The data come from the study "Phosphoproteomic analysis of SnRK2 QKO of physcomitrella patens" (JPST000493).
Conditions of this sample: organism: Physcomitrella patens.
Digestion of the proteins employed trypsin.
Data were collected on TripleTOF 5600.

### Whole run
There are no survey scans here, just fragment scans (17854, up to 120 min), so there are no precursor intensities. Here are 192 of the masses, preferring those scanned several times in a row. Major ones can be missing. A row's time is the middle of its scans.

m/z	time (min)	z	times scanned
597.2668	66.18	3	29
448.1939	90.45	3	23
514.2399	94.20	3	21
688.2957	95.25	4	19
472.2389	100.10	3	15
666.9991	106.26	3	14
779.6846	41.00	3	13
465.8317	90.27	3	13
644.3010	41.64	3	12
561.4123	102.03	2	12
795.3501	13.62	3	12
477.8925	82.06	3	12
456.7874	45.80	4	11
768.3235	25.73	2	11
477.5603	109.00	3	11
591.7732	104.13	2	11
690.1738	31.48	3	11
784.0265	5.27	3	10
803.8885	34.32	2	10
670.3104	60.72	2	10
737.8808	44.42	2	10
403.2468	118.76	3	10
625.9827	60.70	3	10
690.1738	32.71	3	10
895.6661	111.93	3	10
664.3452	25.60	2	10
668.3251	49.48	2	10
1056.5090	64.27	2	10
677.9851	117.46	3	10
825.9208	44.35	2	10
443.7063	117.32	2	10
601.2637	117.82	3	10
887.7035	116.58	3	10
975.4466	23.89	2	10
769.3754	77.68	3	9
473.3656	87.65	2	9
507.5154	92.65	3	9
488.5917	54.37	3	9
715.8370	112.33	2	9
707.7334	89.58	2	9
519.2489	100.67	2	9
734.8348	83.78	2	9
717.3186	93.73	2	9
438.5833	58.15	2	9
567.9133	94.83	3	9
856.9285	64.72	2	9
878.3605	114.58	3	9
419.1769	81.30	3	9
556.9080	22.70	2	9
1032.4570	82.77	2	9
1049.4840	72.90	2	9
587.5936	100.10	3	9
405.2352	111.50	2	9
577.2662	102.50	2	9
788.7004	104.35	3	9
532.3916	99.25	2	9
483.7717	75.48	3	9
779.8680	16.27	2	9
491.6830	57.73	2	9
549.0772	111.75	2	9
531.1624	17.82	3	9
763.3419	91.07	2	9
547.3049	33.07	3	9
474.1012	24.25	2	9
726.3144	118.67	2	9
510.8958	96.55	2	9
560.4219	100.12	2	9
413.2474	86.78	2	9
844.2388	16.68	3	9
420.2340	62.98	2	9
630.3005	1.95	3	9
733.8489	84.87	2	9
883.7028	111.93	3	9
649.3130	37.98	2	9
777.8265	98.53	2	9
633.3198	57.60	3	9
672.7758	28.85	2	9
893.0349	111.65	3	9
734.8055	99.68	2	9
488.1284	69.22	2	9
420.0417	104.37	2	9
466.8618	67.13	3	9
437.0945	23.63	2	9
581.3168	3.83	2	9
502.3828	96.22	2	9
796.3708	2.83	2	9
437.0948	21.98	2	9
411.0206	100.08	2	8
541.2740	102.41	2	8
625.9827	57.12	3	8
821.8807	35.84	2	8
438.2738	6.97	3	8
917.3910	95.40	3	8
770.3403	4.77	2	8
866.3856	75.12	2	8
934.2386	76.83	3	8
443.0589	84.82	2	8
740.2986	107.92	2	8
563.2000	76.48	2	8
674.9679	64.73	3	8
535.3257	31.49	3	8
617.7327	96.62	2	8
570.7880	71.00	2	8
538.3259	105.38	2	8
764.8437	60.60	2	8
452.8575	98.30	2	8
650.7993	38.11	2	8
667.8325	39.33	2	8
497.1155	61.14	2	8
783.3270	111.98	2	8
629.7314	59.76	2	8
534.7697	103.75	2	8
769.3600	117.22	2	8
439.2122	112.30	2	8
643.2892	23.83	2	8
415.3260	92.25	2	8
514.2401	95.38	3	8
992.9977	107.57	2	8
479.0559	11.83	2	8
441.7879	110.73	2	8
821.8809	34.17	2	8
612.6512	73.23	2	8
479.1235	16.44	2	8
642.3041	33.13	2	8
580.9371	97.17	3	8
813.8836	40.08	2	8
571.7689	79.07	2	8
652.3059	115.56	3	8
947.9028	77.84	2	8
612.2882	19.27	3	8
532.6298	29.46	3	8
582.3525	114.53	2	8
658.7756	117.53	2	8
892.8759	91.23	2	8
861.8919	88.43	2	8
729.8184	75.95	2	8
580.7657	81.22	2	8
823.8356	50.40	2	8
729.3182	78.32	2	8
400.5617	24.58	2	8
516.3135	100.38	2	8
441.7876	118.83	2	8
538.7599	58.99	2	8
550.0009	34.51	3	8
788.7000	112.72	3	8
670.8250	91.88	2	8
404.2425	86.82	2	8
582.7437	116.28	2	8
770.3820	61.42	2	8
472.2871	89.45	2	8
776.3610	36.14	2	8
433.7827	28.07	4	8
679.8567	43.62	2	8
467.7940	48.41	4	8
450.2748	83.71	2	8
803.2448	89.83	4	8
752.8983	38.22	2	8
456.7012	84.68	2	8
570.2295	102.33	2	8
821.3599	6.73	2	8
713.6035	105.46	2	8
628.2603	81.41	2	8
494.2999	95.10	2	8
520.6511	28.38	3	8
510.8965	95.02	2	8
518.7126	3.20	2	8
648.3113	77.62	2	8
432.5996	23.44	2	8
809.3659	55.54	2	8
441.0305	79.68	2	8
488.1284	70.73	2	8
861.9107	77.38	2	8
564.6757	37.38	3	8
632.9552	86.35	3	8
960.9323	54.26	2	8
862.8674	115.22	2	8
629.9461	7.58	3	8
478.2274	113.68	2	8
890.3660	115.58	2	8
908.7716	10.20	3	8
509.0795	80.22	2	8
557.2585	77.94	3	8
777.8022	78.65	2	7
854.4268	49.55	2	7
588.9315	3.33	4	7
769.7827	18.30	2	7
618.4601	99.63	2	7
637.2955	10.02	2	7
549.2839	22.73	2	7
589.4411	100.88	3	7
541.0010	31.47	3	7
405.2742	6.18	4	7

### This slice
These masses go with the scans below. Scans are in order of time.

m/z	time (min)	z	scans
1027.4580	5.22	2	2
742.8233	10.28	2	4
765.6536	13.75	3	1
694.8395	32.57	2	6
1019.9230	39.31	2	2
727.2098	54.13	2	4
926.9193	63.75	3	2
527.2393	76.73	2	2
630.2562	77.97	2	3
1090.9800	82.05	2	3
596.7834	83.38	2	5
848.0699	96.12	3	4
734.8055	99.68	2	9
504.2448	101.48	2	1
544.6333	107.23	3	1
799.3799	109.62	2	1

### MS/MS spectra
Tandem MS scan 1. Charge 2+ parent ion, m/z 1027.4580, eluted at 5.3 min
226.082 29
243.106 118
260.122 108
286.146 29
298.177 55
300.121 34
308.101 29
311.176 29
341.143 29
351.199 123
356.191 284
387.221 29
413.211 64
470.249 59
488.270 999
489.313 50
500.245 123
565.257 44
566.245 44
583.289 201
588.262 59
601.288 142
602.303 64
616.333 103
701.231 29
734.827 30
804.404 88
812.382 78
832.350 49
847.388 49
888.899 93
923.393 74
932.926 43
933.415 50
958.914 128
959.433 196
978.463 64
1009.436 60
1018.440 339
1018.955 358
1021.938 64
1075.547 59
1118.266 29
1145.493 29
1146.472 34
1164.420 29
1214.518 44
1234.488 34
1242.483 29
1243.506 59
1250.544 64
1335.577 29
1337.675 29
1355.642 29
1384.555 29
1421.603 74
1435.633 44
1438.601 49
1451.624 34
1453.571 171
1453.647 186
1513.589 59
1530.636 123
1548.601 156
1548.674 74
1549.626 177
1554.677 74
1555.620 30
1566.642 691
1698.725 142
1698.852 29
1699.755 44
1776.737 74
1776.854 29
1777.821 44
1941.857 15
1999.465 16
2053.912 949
Interpreted peaks: b2-NH3 (226.082) | b2 (243.106) | y3-H2O (260.122) | int PLS (298.177) | b3 (356.191) | b4 (413.211) | y5 (488.270) | b5 (500.245) | b6-H2O (583.289) | int PSSSTQ (588.262) | b6 (601.288) | y6 (616.333) | y8 (804.404) | b8 (812.382) | y10 (978.463) | precursor-H2O(2+) (1018.440) | precursor-NH3(2+) (1018.955) | y11 (1075.547) | y14-H3PO4 (1355.642) | y14-H2O (1435.633) | b14 (1438.601) | y14 (1453.647) | b15-NH3 (1549.626) | y15 (1554.677) | b15 (1566.642) | y17 (1698.725) | precursor (2053.912)
Candidates:
* NQIGSTPNS[Phospho]PSSSTQPLSAT [80%]
* NQIGSTPNSPSS[Phospho]STQPLSAT [10%]
* NQIGSTPNSPS[Phospho]SSTQPLSAT [10%]

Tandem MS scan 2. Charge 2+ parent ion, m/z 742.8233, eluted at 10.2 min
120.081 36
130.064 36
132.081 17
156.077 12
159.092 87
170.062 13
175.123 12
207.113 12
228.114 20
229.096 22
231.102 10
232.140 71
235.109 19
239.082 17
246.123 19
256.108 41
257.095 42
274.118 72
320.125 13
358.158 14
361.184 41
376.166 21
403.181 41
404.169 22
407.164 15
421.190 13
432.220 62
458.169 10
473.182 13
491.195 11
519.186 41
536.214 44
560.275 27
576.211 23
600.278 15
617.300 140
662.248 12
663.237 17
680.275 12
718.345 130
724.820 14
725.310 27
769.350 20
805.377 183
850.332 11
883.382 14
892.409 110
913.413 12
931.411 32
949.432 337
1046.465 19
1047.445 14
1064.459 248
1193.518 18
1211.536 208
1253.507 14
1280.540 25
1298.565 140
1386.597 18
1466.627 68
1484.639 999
Interpreted peaks: F immonium (120.081) | W immonium (159.092) | int SF-CO (207.113) | y2 (232.140) | int SF (235.109) | a2 (246.123) | b2-H2O (256.108) | b2 (274.118) | int FDG (320.125) | y3 (361.184) | b3-H2O (403.181) | b3 (421.190) | y4 (432.220) | b4 (536.214) | y5 (560.275) | y6-NH3 (600.278) | y6 (617.300) | b6-H2O (662.248) | b6 (680.275) | y7 (718.345) | y8 (805.377) | b8-H2O (850.332) | y9 (892.409) | y10-H2O (931.411) | y10 (949.432) | y11-NH3 (1047.445) | y11 (1064.459) | y12-H2O (1193.518) | y12 (1211.536) | b12 (1253.507) | y13-H2O (1280.540) | y13 (1298.565) | precursor (1484.639)
Candidates:
* WSFDGSSTGQAEGR [99%]

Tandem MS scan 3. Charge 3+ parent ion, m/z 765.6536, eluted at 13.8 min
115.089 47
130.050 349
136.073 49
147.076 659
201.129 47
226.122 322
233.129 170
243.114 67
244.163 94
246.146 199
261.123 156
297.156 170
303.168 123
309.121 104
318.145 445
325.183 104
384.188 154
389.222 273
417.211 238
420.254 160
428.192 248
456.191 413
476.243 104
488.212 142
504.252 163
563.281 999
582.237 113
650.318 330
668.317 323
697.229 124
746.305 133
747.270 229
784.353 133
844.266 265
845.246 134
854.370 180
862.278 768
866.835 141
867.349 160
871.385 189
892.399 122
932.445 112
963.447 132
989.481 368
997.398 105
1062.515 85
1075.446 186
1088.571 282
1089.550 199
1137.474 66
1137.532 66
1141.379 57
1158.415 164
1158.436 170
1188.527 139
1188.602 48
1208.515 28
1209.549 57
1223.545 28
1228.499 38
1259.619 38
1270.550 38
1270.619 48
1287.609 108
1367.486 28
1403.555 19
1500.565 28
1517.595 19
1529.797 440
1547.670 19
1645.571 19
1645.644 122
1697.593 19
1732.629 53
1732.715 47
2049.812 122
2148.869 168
Interpreted peaks: y1-NH3 (130.050) | y1 (147.076) | y2 (246.146) | int PQA (297.156) | y3 (303.168) | int PYG (318.145) | int PQAS (384.188) | y5 (563.281) | y6 (650.318) | b6-H2O (697.229) | b7-H2O (844.266) | b7-NH3 (845.246) | b7 (862.278) | y8 (892.399) | y9 (963.447) | y11 (1137.532) | b10 (1158.436) | b13 (1403.555) | b14-NH3 (1500.565) | b14 (1517.595) | b15-H3PO4 (1547.670) | b15 (1645.644) | b16 (1732.629) | b19 (2049.812) | b20 (2148.869)
Candidates:
* QQSFS[Phospho]GM[Oxidation]PQASSANQSPYGVQ [55%]
* QQS[Phospho]FSGM[Oxidation]PQASSANQSPYGVQ [40%]

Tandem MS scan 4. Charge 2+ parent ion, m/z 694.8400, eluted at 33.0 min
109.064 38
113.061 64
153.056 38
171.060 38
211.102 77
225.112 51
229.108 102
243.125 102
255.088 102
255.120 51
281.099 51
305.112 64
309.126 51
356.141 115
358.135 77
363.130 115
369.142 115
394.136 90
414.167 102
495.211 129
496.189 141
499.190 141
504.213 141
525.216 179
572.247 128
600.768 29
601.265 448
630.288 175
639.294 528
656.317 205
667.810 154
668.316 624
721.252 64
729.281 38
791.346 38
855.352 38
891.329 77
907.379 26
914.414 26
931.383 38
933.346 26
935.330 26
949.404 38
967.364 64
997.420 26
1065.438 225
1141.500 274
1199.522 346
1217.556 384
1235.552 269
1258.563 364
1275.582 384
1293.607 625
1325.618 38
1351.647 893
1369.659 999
Interpreted peaks: none
Candidates: unknown

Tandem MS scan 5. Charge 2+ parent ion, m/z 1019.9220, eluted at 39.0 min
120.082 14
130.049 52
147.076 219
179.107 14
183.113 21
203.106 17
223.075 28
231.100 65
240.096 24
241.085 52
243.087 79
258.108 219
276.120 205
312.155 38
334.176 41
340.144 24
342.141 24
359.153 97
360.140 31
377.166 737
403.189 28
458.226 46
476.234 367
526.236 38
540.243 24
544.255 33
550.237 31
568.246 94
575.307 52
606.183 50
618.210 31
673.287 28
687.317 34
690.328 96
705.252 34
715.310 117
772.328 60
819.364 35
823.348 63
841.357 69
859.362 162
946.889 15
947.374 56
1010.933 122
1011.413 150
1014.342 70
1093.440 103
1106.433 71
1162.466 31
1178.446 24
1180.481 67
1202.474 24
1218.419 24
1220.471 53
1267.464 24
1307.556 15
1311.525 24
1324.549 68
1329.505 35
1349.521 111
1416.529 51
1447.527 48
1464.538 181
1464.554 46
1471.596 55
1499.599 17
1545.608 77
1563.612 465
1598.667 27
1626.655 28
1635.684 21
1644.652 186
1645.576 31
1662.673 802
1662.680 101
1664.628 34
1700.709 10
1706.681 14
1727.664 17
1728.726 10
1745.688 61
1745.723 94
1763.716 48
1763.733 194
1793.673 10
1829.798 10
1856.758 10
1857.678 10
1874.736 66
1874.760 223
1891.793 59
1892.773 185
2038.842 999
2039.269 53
Interpreted peaks: F immonium (120.082) | y1-NH3 (130.049) | y1 (147.076) | int TE (231.100) | y2-H2O (258.108) | y2 (276.120) | b3 (334.176) | y3-H2O (359.153) | y3-NH3 (360.140) | y3 (377.166) | y4-H2O (458.226) | y4 (476.234) | b5-H2O (550.237) | b5 (568.246) | y5 (575.307) | a6 (687.317) | y6 (690.328) | b6 (715.310) | b7 (772.328) | y7 (819.364) | b8-H2O (841.357) | b8 (859.362) | precursor-H2O(2+) (1010.933) | precursor-NH3(2+) (1011.413) | y9 (1093.440) | b10 (1106.433) | y10-H2O (1162.466) | y10 (1180.481) | b11-H2O (1202.474) | b11 (1220.471) | y12 (1324.549) | b12 (1349.521) | b13-NH3 (1447.527) | b13 (1464.538) | y13 (1471.596) | b14-H2O (1545.608) | b14 (1563.612) | b15-H2O (1644.652) | b15 (1662.680) | b16-H2O (1745.723) | b16 (1763.733) | b17-H2O (1874.760) | b17 (1892.773) | precursor (2038.842)
Candidates:
* VFSSM[Oxidation]FGSSC[Carbamidomethyl]NEDVVTEQ [99%]

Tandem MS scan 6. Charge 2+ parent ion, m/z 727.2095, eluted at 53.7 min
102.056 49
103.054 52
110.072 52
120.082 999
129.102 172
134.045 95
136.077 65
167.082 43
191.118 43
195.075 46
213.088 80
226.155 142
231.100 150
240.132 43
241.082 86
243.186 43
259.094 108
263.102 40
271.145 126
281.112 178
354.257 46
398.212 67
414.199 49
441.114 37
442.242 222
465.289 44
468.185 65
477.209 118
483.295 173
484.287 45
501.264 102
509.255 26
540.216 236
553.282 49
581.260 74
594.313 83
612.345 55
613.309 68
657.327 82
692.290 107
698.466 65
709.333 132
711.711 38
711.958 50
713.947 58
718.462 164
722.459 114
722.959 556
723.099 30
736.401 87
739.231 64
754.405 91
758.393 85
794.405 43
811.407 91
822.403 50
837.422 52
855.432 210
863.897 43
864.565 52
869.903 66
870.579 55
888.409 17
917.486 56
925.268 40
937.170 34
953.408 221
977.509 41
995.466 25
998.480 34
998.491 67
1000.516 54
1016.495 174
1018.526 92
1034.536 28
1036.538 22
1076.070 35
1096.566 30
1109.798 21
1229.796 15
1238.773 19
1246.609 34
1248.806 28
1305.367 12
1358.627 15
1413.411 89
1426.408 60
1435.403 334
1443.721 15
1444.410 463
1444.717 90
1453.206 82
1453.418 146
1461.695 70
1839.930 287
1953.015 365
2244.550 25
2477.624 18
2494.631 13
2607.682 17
Interpreted peaks: none
Candidates: no reliable match

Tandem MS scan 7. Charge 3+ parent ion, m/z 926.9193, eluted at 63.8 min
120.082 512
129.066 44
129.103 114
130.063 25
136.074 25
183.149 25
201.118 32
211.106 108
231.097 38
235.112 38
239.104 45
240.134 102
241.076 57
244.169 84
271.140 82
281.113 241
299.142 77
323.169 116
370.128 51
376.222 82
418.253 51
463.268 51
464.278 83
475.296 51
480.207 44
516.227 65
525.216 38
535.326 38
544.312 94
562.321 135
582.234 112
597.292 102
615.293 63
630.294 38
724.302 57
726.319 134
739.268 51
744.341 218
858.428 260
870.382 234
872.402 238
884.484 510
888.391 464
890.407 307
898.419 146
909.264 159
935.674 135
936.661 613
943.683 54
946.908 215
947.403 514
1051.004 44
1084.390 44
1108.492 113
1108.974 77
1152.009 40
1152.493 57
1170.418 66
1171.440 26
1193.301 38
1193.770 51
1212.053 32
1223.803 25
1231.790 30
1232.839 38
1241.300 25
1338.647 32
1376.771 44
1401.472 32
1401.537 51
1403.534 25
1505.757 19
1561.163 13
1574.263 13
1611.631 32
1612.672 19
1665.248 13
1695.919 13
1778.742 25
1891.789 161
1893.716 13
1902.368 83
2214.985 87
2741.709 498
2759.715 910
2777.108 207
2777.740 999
Interpreted peaks: none
Candidates: not identified

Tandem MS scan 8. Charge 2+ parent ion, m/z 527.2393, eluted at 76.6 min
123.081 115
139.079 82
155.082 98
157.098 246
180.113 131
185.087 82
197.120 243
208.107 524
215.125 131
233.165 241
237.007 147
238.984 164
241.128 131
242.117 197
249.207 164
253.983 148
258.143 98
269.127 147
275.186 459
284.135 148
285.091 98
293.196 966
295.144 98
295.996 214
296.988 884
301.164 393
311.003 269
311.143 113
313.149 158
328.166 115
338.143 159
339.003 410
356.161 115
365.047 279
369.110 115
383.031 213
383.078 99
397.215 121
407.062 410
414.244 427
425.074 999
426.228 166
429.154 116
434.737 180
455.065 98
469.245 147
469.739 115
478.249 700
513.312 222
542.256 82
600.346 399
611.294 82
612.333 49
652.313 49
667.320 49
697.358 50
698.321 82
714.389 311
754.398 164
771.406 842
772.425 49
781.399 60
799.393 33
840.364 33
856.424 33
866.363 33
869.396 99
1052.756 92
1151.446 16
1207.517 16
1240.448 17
Interpreted peaks: a2 (157.098) | b3 (242.117) | int PGN (269.127) | y3-H3PO4 (301.164) | a4 (328.166) | b4-H2O (338.143) | b4 (356.161) | y4-H3PO4 (414.244) | y9-H3PO4(2+) (434.737) | precursor-H3PO4(2+) (478.249) | y5-H3PO4 (513.312) | b6 (542.256) | y6-H3PO4 (600.346) | y5 (611.294) | y6 (698.321) | y7-H3PO4 (714.389) | y8-H3PO4 (771.406) | b9-H3PO4 (781.399) | y8 (869.396)
Candidates:
* SPGNSVLGS[Phospho]R [99%]

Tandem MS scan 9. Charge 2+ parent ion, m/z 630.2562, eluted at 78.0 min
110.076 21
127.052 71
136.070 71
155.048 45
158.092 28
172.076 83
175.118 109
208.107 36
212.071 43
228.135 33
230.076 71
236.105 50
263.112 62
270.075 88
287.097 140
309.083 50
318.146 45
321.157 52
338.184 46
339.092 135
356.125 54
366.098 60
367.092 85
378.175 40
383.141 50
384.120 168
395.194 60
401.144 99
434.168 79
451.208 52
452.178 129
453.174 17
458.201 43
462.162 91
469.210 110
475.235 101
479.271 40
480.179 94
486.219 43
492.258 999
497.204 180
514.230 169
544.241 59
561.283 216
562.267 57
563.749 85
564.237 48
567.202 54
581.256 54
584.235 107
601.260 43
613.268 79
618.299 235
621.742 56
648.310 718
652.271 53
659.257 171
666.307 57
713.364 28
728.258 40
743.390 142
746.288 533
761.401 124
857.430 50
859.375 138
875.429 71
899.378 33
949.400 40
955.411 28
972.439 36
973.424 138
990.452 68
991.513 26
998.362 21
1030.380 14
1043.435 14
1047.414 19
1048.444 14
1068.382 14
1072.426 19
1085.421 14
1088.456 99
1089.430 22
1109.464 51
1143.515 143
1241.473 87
Interpreted peaks: b2-NH3 (155.048) | y1-NH3 (158.092) | y1 (175.118) | int NL (228.135) | b3-NH3 (270.075) | b3 (287.097) | int PGY (318.146) | y2-NH3 (321.157) | y2 (338.184) | y3-NH3 (378.175) | b4-NH3 (384.120) | b4 (401.144) | y4-NH3 (475.235) | y4 (492.258) | b5-NH3 (497.204) | b5 (514.230) | y5-H3PO4 (561.283) | b6-NH3 (584.235) | b6 (601.260) | precursor-NH3(2+) (621.742) | y6-H3PO4 (648.310) | y5 (659.257) | y6 (746.288) | y7-H3PO4 (761.401) | y7 (859.375) | y8-H3PO4 (875.429) | y8-H2O (955.411) | y8 (973.424) | y9-H3PO4 (990.452) | b10-NH3 (1068.382) | y9 (1088.456)
Candidates:
* GNDNLSS[Phospho]PGYR [99%]

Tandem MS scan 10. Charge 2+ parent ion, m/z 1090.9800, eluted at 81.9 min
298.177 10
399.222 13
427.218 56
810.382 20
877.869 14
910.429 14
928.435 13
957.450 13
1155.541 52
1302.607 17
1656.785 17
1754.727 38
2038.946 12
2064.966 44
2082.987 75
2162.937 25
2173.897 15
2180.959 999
Interpreted peaks: b3 (298.177) | a4 (399.222) | b4 (427.218) | y8 (810.382) | y16(2+) (877.869) | b9-H3PO4 (928.435) | y9 (957.450) | y11 (1155.541) | y12 (1302.607) | y16-H3PO4 (1656.785) | y16 (1754.727) | precursor (2180.959)
Candidates:
* PSLEPSTS[Phospho]FPTFGSYAGNNK [40%]
* PSLEPS[Phospho]TSFPTFGSYAGNNK [30%]
* PSLEPST[Phospho]SFPTFGSYAGNNK [15%]

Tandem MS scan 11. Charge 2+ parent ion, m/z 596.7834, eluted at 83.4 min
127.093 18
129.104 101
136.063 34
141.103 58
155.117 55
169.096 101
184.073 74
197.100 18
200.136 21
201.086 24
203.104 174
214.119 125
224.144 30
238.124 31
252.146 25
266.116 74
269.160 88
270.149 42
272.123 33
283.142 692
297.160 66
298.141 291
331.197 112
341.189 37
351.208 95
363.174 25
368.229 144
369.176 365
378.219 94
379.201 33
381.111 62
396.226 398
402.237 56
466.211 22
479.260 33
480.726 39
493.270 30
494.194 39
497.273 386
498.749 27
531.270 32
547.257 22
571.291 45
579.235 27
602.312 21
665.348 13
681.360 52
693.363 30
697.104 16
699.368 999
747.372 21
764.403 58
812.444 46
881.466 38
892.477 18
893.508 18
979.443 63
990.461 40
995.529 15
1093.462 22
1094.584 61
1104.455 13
Interpreted peaks: b2 (214.119) | b3-H3PO4 (283.142) | y3-NH3 (368.229) | b3 (381.111) | b4-H3PO4 (396.226) | b4 (494.194) | y9(2+) (547.257) | y6 (699.368) | y7 (812.444) | y8-H3PO4 (881.466) | y8 (979.443) | y9-H3PO4 (995.529)
Candidates:
* VNS[Phospho]LC[Carbamidomethyl]PGPLR [90%]

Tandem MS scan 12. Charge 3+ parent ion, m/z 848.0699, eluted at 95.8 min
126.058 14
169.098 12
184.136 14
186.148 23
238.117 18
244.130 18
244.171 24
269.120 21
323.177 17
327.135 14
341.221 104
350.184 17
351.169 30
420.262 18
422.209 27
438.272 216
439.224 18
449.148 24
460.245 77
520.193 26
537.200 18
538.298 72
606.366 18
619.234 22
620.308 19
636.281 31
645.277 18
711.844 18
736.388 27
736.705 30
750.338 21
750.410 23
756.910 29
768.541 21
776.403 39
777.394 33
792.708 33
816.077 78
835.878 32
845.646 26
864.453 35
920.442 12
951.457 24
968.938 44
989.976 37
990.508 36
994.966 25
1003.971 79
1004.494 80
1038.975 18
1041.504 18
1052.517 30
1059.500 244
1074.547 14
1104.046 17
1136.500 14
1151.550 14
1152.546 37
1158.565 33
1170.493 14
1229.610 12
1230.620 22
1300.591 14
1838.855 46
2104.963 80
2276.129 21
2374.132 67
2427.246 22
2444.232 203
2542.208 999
Interpreted peaks: b2 (169.098) | b3-H3PO4 (238.117) | y2 (244.171) | y3 (341.221) | y4-H2O (420.262) | y4 (438.272) | y6 (606.366) | b6-H3PO4 (620.308) | b17(2+) (968.938) | b19-H3PO4(2+) (1003.971) | b20-H3PO4(2+) (1052.517) | y20(2+) (1104.046) | b17-H3PO4 (1838.855) | b19 (2104.963) | y21-H3PO4 (2276.129) | y21 (2374.132) | precursor (2542.208)
Candidates:
* APS[Phospho]PERSPEPERAPEPEPAPPPK [70%]
* APSPERS[Phospho]PEPERAPEPEPAPPPK [20%]

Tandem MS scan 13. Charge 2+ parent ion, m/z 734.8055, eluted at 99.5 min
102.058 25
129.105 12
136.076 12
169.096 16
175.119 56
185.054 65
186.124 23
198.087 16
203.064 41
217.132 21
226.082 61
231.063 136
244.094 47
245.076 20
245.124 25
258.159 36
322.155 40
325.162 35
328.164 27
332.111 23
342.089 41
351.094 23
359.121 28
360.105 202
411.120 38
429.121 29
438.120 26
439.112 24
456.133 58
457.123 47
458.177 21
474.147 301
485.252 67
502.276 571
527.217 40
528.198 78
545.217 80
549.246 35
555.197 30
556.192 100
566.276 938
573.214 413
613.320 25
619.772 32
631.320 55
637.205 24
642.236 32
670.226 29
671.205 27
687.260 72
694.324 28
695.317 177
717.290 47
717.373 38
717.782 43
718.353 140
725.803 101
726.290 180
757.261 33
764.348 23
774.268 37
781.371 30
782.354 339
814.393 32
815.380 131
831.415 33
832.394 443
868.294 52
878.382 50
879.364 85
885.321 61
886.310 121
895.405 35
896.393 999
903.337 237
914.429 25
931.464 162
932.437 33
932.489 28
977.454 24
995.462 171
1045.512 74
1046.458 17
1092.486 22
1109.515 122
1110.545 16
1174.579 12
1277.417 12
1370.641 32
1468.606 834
Interpreted peaks: y1 (175.119) | b3-H2O (226.082) | b3 (244.094) | y2 (322.155) | b4 (359.121) | b5-H2O (456.133) | b5 (474.147) | a6 (545.217) | b6-H2O (555.197) | b6 (573.214) | precursor-H2O(2+) (725.803) | y5 (726.290) | y7-CH4SO (832.394) | y7-H2O (878.382) | y7-NH3 (879.364) | y7 (896.393) | y8-CH4SO (931.464) | y8-H2O (977.454) | y8 (995.462) | y9-H2O (1092.486) | precursor (1468.606)
Candidates:
* DGADDVGIM[Oxidation]QEM[Oxidation]R [75%]

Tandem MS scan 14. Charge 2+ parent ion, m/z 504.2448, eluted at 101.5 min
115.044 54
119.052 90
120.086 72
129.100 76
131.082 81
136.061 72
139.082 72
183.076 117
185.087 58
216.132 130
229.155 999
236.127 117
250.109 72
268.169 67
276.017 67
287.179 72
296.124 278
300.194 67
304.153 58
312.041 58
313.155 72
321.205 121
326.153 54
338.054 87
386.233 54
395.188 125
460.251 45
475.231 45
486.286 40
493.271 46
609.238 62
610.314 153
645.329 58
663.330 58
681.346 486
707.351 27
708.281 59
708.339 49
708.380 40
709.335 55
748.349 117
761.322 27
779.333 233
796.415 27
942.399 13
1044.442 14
Interpreted peaks: b2 (216.132) | y2 (229.155) | y3 (300.194) | b5 (609.238) | b6-H3PO4 (610.314) | b7-H3PO4 (681.346) | b7-H2O (761.322) | b7 (779.333)
Candidates:
* SKS[Phospho]PEVAPL [95%]

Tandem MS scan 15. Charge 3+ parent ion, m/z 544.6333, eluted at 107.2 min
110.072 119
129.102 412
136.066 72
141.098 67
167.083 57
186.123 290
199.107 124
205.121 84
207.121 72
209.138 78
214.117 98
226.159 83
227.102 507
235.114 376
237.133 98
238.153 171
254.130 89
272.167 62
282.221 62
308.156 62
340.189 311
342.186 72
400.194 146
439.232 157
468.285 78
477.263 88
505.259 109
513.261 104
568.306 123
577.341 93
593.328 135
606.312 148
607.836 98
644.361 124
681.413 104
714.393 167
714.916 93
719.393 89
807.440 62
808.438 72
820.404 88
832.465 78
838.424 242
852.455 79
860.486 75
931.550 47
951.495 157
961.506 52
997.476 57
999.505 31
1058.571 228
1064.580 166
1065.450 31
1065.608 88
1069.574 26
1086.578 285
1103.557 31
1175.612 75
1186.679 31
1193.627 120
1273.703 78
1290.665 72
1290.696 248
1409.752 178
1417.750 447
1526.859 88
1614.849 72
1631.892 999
Interpreted peaks: H immonium (110.072) | a2 (186.123) | y2 (205.121) | b2 (214.117) | int PEL (340.189) | int ENR (400.194) | y4 (439.232) | int NRPH (505.259) | b5 (568.306) | b12(2+) (714.393) | y7-H2O (820.404) | y7 (838.424) | y8 (951.495) | y9 (1064.580) | y10-H2O (1175.612) | y10 (1193.627) | b11-NH3 (1273.703) | y11 (1290.665) | b11 (1290.696) | b12-H2O (1409.752) | b13 (1526.859) | precursor (1631.892)
Candidates:
* NVKPELLENRPHVS [99%]

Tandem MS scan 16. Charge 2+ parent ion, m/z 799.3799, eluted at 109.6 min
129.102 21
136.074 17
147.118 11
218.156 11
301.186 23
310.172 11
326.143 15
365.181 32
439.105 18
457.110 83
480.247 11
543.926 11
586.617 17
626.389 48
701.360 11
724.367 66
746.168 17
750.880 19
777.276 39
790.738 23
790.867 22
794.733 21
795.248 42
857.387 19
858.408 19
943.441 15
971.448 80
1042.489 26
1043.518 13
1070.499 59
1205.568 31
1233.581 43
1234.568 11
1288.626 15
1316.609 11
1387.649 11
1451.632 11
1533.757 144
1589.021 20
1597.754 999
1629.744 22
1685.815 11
Interpreted peaks: y1-H2O (129.102) | Y immonium (136.074) | y3-CH4SO (301.186) | y3 (365.181) | precursor-NH3(2+) (790.867) | b7 (857.387) | a8 (943.441) | b8 (971.448) | b9 (1070.499) | a10 (1205.568) | b10 (1233.581) | b12 (1451.632)
Candidates:
* [Acetyl]-ATEVREENVYM[Oxidation]AK [90%]

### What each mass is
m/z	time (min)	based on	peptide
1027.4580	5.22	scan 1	NQIGSTPNS[Phospho]PSSSTQPLSAT (site uncertain)
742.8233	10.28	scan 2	WSFDGSSTGQAEGR
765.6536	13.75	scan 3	QQSFS[Phospho]GM[Oxidation]PQASSANQSPYGVQ (site uncertain)
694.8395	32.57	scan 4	no label
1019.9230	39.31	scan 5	VFSSM[Oxidation]FGSSC[Carbamidomethyl]NEDVVTEQ
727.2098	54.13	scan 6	no label
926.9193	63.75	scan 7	no label
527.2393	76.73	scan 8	SPGNSVLGS[Phospho]R
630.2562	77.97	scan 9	GNDNLSS[Phospho]PGYR
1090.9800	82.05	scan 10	PSLEPSTS[Phospho]FPTFGSYAGNNK (site uncertain)
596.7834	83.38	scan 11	VNS[Phospho]LC[Carbamidomethyl]PGPLR
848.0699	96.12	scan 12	APS[Phospho]PERSPEPERAPEPEPAPPPK (site uncertain)
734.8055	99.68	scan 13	DGADDVGIM[Oxidation]QEM[Oxidation]R (uncertain)
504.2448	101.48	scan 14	SKS[Phospho]PEVAPL
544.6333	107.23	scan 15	NVKPELLENRPHVS
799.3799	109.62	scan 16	[Acetyl]-ATEVREENVYM[Oxidation]AK